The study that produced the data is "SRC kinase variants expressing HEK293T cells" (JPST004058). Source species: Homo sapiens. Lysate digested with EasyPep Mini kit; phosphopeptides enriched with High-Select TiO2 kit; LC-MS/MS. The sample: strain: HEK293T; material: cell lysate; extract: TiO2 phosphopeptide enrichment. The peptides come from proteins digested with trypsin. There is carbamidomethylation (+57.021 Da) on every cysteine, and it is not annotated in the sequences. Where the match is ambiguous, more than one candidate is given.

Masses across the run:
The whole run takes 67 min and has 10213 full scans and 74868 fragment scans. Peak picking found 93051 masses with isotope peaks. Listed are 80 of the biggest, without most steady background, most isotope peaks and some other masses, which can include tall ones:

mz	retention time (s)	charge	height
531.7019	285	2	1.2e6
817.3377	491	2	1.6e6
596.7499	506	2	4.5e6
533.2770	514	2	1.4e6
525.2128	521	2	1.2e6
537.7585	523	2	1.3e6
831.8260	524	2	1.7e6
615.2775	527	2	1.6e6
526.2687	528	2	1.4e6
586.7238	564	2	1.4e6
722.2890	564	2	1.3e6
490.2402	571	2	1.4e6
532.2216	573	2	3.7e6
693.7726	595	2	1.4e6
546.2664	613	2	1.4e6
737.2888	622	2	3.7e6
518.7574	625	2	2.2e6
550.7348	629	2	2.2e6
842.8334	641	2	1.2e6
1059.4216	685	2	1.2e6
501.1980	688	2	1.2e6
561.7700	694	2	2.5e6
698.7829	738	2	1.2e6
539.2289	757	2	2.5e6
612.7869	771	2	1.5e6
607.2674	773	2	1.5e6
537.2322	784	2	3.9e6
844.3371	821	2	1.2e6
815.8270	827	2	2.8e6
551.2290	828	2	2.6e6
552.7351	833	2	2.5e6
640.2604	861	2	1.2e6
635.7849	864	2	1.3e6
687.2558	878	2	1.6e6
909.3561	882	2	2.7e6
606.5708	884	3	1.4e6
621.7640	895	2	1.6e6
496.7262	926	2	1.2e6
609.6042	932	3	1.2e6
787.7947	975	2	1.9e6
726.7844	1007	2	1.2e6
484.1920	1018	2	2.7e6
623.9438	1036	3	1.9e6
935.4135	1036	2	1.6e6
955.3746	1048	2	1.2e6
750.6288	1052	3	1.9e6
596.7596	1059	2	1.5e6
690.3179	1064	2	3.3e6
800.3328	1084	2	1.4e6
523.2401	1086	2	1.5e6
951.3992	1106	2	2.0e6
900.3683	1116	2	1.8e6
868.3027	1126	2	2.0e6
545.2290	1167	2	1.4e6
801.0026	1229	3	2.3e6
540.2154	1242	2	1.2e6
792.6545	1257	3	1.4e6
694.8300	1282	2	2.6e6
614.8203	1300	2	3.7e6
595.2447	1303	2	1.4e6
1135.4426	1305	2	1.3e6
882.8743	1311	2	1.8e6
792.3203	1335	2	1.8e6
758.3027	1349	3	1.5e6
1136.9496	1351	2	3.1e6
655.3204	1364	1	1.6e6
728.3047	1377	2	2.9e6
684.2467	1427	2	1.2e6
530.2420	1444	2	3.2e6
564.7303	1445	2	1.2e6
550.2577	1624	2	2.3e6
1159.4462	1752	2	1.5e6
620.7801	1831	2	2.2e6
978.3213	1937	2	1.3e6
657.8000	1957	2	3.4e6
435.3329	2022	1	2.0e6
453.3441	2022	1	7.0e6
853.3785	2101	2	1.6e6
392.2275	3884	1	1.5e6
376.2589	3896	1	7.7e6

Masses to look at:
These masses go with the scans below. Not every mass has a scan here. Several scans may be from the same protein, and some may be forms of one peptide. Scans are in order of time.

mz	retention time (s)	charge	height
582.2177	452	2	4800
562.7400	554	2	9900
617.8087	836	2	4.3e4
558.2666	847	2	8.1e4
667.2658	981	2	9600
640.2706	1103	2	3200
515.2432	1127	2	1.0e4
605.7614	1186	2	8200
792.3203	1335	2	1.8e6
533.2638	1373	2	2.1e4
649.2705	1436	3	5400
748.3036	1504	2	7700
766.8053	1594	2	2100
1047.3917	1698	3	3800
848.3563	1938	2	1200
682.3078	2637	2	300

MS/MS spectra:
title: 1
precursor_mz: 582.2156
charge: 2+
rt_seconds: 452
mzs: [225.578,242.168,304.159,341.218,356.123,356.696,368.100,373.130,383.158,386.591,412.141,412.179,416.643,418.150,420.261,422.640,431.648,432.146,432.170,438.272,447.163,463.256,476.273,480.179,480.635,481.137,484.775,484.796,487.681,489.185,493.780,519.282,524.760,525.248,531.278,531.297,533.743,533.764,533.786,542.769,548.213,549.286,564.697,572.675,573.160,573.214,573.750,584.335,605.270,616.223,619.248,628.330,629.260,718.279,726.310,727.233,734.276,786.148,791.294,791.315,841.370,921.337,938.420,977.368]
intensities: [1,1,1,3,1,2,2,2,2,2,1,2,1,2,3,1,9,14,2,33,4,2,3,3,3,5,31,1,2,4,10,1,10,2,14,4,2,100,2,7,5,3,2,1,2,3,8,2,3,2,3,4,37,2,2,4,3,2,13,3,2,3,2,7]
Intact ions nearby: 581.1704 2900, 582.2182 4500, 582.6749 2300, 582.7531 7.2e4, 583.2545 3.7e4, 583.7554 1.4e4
Suggested sequence: GEGEGDATY(ph)GK [highly likely]
Protein: Green fluorescent protein (GFP, P42212, Aequorea victoria)
Explained peaks: 373.130 = b4, 412.141 = b5-H2O, 447.163 = y3, 480.179 = y9-H2O 2+, 489.185 = y9 2+, 548.213 = y4, 573.214 = precursor-H2O 2+, 616.223 = b7, 619.248 = y5, 734.276 = y6, 791.294 = y7, 977.368 = y9

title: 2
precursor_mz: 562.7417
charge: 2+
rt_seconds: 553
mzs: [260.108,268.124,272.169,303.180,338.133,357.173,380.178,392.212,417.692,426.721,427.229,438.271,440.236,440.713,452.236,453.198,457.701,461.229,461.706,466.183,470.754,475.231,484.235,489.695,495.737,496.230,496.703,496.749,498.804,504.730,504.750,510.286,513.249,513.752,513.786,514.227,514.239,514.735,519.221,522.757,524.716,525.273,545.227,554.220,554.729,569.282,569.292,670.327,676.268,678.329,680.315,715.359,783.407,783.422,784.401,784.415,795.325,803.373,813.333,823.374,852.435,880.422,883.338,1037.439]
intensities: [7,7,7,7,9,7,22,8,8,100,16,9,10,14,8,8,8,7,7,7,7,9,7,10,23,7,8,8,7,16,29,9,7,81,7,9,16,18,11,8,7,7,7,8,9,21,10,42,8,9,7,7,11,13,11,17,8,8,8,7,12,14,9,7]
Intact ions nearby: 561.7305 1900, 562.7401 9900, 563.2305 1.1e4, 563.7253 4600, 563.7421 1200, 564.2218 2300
Suggested sequence: SSS(ph)LTEHQR [highly likely]
Protein: Zinc finger protein 391 (ZNF391, Q9UJN7)
Explained peaks: 303.180 = y2, 357.173 = b4-H3PO4, 392.212 = y6 2+, 426.721 = y7-H3PO4 2+, 440.236 = y3, 513.752 = precursor-H3PO4 2+, 519.221 = y8 2+, 554.220 = precursor-NH3 2+, 569.282 = y4, 670.327 = y5, 783.407 = y6, 852.435 = y7-H3PO4, 1037.439 = y8

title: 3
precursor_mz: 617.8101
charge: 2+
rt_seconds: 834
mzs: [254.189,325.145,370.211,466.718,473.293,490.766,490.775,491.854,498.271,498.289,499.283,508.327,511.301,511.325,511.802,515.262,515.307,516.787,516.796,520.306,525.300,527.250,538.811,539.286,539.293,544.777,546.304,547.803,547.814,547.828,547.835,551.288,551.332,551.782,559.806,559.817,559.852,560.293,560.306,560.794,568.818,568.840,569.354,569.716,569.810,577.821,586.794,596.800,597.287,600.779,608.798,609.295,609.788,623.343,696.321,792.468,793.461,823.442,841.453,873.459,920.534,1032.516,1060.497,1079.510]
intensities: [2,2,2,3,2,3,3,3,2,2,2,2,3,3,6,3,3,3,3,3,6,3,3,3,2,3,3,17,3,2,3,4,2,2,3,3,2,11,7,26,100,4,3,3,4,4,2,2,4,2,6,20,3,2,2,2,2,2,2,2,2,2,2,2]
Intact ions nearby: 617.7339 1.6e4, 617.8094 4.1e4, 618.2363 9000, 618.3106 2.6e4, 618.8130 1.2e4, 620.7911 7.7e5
Suggested sequence: no peptide assigned

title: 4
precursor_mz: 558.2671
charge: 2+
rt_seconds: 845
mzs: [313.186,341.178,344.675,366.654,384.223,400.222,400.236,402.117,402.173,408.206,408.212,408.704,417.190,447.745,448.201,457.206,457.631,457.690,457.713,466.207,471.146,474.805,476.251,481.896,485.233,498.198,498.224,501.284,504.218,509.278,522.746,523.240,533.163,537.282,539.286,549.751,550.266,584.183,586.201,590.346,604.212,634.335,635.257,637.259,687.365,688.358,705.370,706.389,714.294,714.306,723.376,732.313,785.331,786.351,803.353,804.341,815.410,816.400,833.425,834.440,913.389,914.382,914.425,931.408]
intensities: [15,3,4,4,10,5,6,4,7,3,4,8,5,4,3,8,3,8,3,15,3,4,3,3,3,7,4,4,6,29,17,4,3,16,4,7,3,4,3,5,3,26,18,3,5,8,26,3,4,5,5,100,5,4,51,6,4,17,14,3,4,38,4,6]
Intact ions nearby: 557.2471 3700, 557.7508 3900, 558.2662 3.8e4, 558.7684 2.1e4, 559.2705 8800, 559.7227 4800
Suggested sequence: ALQAPHS(ph)PSK [more likely than not]; else ALQAPHSPS(ph)K [less likely]
The peaks do not settle the modification site.
Protein: Pre-B-cell leukemia transcription factor-interacting protein 1 (PBXIP1, Q96AQ6)
Explained peaks, assuming the first: 313.186 = b3, 366.654 = y6 2+, 384.223 = b4, 400.222 = y4-H3PO4, 402.117 = int PHS(ph), 402.173 = y7 2+, 457.206 = y8-H2O 2+, 457.690 = y8-NH3 2+, 466.207 = y8 2+, 498.198 = y4, 509.278 = precursor-H3PO4 2+, 522.746 = y9 2+, 537.282 = y5-H3PO4, 549.751 = precursor-NH3 2+, 586.201 = int PHS(ph)PS, 634.335 = y6-H3PO4, 635.257 = y5, 687.365 = b7-H3PO4, 705.370 = y7-H3PO4, 714.294 = y6-H2O, 732.313 = y6, 785.331 = b7, 803.353 = y7, 833.425 = y8-H3PO4, 913.389 = y8-H2O, 914.382 = y8-NH3, 931.408 = y8

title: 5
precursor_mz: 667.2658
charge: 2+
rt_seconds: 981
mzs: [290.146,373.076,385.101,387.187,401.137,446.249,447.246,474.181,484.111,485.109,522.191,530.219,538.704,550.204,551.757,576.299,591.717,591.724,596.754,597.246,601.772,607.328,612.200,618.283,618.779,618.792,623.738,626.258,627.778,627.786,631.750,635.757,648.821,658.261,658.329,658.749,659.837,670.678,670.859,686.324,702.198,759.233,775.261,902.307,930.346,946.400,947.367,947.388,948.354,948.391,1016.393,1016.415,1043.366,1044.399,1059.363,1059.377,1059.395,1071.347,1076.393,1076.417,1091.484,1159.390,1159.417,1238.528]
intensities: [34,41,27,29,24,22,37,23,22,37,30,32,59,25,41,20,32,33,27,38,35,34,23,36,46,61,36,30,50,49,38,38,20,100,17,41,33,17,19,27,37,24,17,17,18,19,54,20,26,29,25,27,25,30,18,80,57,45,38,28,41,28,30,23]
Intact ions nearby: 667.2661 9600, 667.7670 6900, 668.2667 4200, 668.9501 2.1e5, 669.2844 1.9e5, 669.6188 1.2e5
Suggested sequence: AWEY(ph)EERDR [almost certain]
Protein: Nipped-B-like protein (NIPBL, Q6KC79)
Explained peaks: 290.146 = y2, 446.249 = y3, 474.181 = y6 2+, 530.219 = int EERD, 538.704 = y7 2+, 618.283 = precursor-H3PO4 2+, 618.779 = precursor-H3PO4 2+ iso1, 631.750 = y8 2+, 658.261 = precursor-H2O 2+, 658.749 = precursor-NH3 2+, 686.324 = y5-H2O, 759.233 = b5, 930.346 = y6-NH3, 947.367 = y6, 1016.393 = a7, 1044.399 = b7, 1059.377 = y7-NH3, 1076.393 = y7, 1159.417 = b8

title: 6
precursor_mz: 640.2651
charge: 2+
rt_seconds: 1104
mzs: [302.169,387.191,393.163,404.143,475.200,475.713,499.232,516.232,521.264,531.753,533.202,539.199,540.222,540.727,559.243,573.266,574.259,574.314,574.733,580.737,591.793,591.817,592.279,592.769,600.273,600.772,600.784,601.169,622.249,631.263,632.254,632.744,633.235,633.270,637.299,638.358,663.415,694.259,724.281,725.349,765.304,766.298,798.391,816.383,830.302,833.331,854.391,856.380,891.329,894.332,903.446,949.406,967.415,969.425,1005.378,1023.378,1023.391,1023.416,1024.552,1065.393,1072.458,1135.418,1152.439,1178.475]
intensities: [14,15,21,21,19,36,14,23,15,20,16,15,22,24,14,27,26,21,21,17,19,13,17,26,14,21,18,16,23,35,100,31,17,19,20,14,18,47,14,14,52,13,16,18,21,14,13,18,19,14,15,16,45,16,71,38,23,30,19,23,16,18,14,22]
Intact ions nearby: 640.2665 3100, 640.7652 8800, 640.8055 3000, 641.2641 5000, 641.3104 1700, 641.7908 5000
Suggested sequence: TLSSS(ph)SM(ox)DLSR [less likely]; else TLSSSS(ph)M(ox)DLSR [less likely]; else TLSSSSM(ox)DLS(ph)R [less likely]; else TLSS(ph)SSM(ox)DLSR [less likely]
The peaks do not settle the modification site.
Protein: Kinesin light chain 2 (KLC2, Q9H0B6)
Explained peaks, assuming the first: 302.169 = b3, 533.202 = y9 2+, 580.737 = y10-H2O 2+, 631.263 = precursor-H2O 2+, 637.299 = y5, 891.329 = y7, 967.415 = y9-H3PO4, 1065.393 = y9, 1178.475 = y10

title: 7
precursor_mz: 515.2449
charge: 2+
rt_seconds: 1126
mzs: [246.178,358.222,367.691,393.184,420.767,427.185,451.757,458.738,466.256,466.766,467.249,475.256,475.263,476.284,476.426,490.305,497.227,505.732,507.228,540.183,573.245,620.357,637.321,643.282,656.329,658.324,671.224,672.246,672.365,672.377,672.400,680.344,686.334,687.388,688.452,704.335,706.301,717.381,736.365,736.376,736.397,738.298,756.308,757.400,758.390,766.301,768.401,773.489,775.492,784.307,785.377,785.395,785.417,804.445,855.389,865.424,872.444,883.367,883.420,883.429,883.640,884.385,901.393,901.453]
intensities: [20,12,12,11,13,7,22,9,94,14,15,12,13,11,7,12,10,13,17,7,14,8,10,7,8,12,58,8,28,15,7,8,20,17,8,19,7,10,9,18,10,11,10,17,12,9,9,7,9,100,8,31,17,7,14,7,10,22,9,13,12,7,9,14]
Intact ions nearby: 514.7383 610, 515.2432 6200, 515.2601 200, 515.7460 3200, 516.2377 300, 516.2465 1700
Suggested sequence: RS(ph)SEMLVK [about even]; else RSS(ph)EMLVK [less likely]
The peaks do not settle the modification site.
Protein: Kinesin light chain 2 (KLC2, Q9H0B6)
Explained peaks, assuming the first: 246.178 = y2, 466.256 = precursor-H3PO4 2+, 490.305 = y4, 540.183 = b4, 573.245 = b5-H3PO4, 671.224 = b5, 686.334 = b6-H3PO4, 756.308 = a6, 766.301 = b6-H2O, 784.307 = b6, 785.395 = b7-H3PO4, 883.367 = b7

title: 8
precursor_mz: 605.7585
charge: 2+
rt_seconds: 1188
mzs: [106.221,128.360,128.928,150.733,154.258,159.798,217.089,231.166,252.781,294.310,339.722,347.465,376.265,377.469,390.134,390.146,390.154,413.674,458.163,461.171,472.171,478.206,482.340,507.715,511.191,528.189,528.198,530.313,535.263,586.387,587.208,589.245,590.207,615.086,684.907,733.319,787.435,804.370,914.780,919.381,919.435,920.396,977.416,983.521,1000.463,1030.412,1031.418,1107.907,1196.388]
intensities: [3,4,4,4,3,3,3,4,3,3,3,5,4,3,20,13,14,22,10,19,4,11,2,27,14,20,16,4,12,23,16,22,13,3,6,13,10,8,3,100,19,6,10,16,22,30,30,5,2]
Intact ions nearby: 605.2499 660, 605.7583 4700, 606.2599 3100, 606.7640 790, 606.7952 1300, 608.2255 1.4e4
Suggested sequence: YQDAETLY(ph)K [more likely than not]
Protein: Kinesin light chain 2 (KLC2, Q9H0B6), if the peptide is right
Explained peaks: 390.134 = b3-NH3, 390.146 = y2, 461.171 = b4-NH3, 587.208 = int ETLY(ph), 590.207 = b5-NH3, 733.319 = y5, 804.370 = y6, 919.381 = y7, 1030.412 = y8-NH3, 1031.418 = y8-NH3 iso1

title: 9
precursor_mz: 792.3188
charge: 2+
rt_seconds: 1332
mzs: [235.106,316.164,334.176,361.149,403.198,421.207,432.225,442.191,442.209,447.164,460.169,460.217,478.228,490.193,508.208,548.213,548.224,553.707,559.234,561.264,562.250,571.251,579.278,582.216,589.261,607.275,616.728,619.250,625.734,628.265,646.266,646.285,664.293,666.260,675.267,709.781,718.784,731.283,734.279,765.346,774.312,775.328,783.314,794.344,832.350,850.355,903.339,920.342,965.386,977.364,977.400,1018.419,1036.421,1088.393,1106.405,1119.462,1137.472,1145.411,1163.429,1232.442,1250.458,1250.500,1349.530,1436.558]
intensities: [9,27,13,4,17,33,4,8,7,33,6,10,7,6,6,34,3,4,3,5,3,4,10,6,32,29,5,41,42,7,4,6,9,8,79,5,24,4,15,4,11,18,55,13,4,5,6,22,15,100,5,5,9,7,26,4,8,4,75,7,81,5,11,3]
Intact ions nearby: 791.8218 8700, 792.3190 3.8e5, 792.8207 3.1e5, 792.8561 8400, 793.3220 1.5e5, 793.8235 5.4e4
Relative to scan 1, the neutral mass is about 420.21 Da heavier. Shared peaks include that scan's y3, y4, y5, y6 and y9. Shifted by that mass: that scan's b7 to 1036.421 (b11 here).
Suggested sequence: FSVSGEGEGDATY(ph)GK [almost certain]
Protein: Green fluorescent protein (GFP, P42212, Aequorea victoria)
Explained peaks: 235.106 = b2, 316.164 = b3-H2O, 334.176 = b3, 403.198 = b4-H2O, 421.207 = b4, 447.164 = y3, 460.217 = b5-H2O, 478.228 = b5, 548.213 = y4, 553.707 = y10 2+, 579.278 = a6, 582.216 = y11 2+, 589.261 = b6-H2O, 607.275 = b6, 616.728 = y12-H2O 2+, 619.250 = y5, 625.734 = y12 2+, 646.285 = b7-H2O, 664.293 = b7, 666.260 = y13-H2O 2+, 675.267 = y13 2+, 709.781 = y14-H2O 2+, 718.784 = y14 2+, 734.279 = y6, 775.328 = b8-H2O, 783.314 = precursor-H2O 2+, 832.350 = b9-H2O, 850.355 = b9, 920.342 = y8, 965.386 = b10, 977.364 = y9, 1018.419 = b11-H2O, 1036.421 = b11, 1088.393 = y10-H2O, 1106.405 = y10, 1119.462 = b12-H2O, 1137.472 = b12, 1145.411 = y11-H2O, 1163.429 = y11, 1232.442 = y12-H2O, 1250.458 = y12, 1349.530 = y13, 1436.558 = y14

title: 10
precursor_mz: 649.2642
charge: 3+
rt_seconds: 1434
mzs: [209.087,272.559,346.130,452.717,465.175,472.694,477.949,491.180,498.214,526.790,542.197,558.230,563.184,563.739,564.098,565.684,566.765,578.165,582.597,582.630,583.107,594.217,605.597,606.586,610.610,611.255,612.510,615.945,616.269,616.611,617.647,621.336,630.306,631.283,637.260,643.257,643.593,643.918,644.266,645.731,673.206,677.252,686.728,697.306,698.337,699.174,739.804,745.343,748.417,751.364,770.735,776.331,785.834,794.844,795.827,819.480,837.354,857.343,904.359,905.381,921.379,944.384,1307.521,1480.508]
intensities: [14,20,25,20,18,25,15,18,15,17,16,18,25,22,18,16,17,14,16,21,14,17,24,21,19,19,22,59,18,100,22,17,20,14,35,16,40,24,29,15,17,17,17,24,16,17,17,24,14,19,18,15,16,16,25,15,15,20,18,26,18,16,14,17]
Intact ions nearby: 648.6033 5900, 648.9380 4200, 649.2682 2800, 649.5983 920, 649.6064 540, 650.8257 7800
Suggested sequence: DGTGHYLCNACGLY(ph)HK [highly likely]
Protein: Transcription factor GATA-4 (GATA4, P43694) (or a close relative)
Explained peaks: 558.230 = y13 3+, 616.611 = precursor-H3PO4 3+, 643.257 = precursor-H2O 3+, 643.593 = precursor-NH3 3+, 697.306 = y5, 739.804 = y11 2+, 857.343 = y6, 904.359 = b8

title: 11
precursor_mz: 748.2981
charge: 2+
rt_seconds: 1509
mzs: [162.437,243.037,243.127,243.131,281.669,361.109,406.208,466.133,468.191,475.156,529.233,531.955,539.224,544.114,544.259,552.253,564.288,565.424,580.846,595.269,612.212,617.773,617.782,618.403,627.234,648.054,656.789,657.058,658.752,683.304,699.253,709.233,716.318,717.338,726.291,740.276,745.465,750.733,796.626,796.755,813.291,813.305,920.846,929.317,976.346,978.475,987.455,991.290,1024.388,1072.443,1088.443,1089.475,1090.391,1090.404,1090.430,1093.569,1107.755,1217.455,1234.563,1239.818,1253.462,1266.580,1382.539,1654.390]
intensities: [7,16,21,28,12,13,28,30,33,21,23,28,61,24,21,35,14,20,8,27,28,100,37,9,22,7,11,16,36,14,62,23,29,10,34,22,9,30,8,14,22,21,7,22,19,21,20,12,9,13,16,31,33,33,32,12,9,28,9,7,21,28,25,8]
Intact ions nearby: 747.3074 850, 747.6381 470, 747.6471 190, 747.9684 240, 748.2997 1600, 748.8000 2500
Suggested sequence: LEYNYNSHNVY(ph) [almost certain]
Protein: Green fluorescent protein (GFP, P42212, Aequorea victoria)
Explained peaks: 243.131 = b2, 361.109 = y2, 475.156 = y3, 612.212 = y4, 617.782 = b10 2+, 627.234 = y9 2+, 683.304 = b5, 699.253 = y5, 813.291 = y6, 976.346 = y7, 1090.404 = y8, 1234.563 = b10, 1253.462 = y9

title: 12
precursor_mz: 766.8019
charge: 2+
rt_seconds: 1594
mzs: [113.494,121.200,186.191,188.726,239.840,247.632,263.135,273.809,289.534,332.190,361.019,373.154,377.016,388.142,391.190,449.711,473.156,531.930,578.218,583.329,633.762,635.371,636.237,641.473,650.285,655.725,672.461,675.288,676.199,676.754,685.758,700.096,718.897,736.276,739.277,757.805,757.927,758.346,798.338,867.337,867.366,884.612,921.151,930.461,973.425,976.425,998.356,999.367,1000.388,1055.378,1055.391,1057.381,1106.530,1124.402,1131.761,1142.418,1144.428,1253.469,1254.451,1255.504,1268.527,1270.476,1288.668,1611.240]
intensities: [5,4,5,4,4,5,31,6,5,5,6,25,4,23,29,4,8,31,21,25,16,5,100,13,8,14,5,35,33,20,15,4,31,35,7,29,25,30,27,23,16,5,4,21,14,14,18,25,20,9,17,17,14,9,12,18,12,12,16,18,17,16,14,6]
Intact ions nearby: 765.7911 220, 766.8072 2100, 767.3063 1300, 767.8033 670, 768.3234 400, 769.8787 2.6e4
Suggested sequence: YVQSGMMMSQY(ph)K [highly likely]
Protein: Nipped-B-like protein (NIPBL, Q6KC79)
Explained peaks: 263.135 = b2, 391.190 = b3, 676.754 = y11-NH3 2+, 736.276 = y5, 757.805 = precursor-H2O 2+, 998.356 = y7, 1055.378 = y8, 1124.402 = y9-H2O, 1142.418 = y9, 1270.476 = y10

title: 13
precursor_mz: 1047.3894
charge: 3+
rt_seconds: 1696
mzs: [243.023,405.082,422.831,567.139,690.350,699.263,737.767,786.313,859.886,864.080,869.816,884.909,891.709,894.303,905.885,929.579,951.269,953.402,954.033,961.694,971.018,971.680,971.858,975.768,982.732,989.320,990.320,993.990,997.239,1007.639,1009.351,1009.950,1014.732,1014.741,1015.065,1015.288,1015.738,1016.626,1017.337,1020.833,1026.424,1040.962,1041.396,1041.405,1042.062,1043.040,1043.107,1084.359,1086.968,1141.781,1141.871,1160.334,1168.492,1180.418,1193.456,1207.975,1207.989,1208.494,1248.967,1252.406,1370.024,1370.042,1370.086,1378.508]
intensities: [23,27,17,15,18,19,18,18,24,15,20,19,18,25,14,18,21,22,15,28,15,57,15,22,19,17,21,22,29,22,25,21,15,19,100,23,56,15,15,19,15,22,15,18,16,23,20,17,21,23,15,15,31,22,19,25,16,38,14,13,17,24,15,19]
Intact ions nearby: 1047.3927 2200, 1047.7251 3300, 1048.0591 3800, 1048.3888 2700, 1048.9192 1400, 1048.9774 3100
Suggested sequence: S(ph)QSDLDDQHDY(ph)DSVASDEDTDQEPLR [less likely]; else S(ph)QSDLDDQHDYDS(ph)VASDEDTDQEPLR [less likely]; else S(ph)QSDLDDQHDYDSVAS(ph)DEDTDQEPLR [less likely]
The peaks do not settle the modification site.
Protein: ARF GTPase-activating protein GIT1 (GIT1, Q9Y2X7), if the peptide is right
Explained peaks, assuming the first: 869.816 = b15-H3PO4 2+, 1014.732 = precursor-H3PO4 3+, 1041.396 = precursor-H2O 3+, 1084.359 = b18 2+, 1141.871 = b19 2+, 1207.975 = y20 2+

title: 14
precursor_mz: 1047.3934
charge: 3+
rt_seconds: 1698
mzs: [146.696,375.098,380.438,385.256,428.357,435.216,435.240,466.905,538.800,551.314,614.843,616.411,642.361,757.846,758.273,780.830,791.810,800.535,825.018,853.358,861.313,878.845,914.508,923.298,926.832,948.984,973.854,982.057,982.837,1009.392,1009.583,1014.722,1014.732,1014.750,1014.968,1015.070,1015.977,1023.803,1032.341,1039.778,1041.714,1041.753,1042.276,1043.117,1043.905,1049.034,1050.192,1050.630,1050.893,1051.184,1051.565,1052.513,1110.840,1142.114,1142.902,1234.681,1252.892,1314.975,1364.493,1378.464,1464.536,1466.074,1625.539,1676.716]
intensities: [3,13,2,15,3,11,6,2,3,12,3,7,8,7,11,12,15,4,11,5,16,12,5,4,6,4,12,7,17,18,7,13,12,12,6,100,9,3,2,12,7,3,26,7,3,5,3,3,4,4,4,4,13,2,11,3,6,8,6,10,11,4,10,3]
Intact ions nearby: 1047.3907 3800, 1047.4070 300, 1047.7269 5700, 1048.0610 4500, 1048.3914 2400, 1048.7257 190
Suggested sequence: S(ph)QSDLDDQHDYDSVAS(ph)DEDTDQEPLR [less likely]; else S(ph)QSDLDDQHDYDSVASDEDT(ph)DQEPLR [less likely]; else S(ph)QSDLDDQHDY(ph)DSVASDEDTDQEPLR [less likely]; else S(ph)QSDLDDQHDYDS(ph)VASDEDTDQEPLR [less likely]
The peaks do not settle the modification site.
Protein: ARF GTPase-activating protein GIT1 (GIT1, Q9Y2X7), if the peptide is right
Explained peaks, assuming the first: 385.256 = y3, 642.361 = y5, 878.845 = y15 2+, 1009.392 = y17-NH3 2+, 1014.732 = precursor-H3PO4 3+, 1041.714 = precursor-NH3 3+, 1378.464 = b23 2+

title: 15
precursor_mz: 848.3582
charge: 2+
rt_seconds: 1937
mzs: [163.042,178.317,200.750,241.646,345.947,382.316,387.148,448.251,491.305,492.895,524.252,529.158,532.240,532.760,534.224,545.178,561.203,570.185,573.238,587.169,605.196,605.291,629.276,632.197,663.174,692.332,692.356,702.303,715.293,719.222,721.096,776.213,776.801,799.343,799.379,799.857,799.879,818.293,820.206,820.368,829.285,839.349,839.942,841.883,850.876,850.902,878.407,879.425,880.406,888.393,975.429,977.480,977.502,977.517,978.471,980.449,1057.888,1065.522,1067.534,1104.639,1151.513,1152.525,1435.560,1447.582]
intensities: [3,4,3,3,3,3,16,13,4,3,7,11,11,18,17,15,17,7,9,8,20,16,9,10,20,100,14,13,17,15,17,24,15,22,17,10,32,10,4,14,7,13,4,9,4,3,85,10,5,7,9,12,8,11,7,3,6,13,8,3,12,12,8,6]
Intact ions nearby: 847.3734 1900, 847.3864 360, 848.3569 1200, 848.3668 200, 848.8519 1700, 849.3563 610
Suggested sequence: TFSES(ph)SVWSQQSSR [less likely]; else TFS(ph)ESSVWSQQSSR [less likely]
The peaks do not settle the modification site.
Protein: ATP-binding cassette sub-family C member 4 (ABCC4, O15439), if the peptide is right
Explained peaks, assuming the first: 524.252 = y9-NH3 2+, 532.760 = y9 2+, 534.224 = b5-H3PO4, 605.291 = y5, 632.197 = b5, 692.332 = y6, 715.293 = y12-H2O 2+, 719.222 = b6, 818.293 = b7, 839.349 = precursor-H2O 2+, 878.407 = y7, 977.480 = y8, 1447.582 = y12

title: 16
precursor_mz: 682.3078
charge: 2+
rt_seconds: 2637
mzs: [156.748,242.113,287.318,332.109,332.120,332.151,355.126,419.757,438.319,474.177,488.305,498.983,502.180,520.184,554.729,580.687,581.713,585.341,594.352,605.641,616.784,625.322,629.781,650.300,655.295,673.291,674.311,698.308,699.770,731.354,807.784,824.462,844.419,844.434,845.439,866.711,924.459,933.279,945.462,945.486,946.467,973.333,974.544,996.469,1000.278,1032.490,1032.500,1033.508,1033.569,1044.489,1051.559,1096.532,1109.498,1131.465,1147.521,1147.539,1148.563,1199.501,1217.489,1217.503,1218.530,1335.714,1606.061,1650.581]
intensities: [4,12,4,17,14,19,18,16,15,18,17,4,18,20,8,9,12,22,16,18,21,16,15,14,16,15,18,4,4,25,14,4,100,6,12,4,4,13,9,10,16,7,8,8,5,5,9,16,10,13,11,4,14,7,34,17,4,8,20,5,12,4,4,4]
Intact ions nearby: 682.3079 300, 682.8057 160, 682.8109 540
Suggested sequence: SEDSTIY(ph)DLLK [almost certain]
Protein: Rho guanine nucleotide exchange factor 10 (ARHGEF10, O15013)
Explained peaks: 332.109 = b3, 488.305 = y4, 502.180 = b5-H2O, 520.184 = b5, 629.781 = y10-H2O 2+, 673.291 = precursor-H2O 2+, 844.419 = y6, 945.462 = y7, 973.333 = b8-H2O, 1032.500 = y8, 1147.521 = y9, 1199.501 = b10-H2O, 1217.503 = b10

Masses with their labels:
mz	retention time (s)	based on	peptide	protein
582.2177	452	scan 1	GEGEGDATY(ph)GK	GFP
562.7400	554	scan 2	SSS(ph)LTEHQR	ZNF391
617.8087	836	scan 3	no label	-
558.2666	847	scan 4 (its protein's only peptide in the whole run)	ALQAPHS(ph)PSK (site uncertain)	PBXIP1 (rests on one peptide)
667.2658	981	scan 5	AWEY(ph)EERDR	NIPBL
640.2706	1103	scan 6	TLSSS(ph)SM(ox)DLSR (site uncertain)	KLC2
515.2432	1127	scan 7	RS(ph)SEMLVK (site uncertain)	KLC2
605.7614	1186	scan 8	YQDAETLY(ph)K (uncertain)	KLC2, if the peptide is right
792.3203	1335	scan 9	FSVSGEGEGDATY(ph)GK	GFP
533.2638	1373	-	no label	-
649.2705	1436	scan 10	DGTGHYLCNACGLY(ph)HK	GATA4 (or a close relative)
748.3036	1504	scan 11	LEYNYNSHNVY(ph)	GFP
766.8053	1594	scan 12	YVQSGMMMSQY(ph)K	NIPBL
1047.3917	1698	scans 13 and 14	S(ph)QSDLDDQHDY(ph)DSVASDEDTDQEPLR (only a guess)	GIT1, if the peptide is right
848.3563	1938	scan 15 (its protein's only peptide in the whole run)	TFSES(ph)SVWSQQSSR (only a guess)	ABCC4, if the peptide is right (rests on one peptide)
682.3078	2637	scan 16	SEDSTIY(ph)DLLK	ARHGEF10

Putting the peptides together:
- Scans 1, 9 and 11: 3 peptides of Green fluorescent protein (GFP, P42212, Aequorea victoria). These scans cover residues 27-41 and 141-151 of its 238 residues.
- Scans 5 and 12: 2 peptides of Nipped-B-like protein (NIPBL, Q6KC79). These scans cover residues 116-127 and 1114-1122 of its 2804 residues.
- Scans 6 and 7: 2 peptides of Kinesin light chain 2 (KLC2, Q9H0B6). These scans cover residues 555-562 and 606-616 of its 622 residues. Scan 8 may belong here too.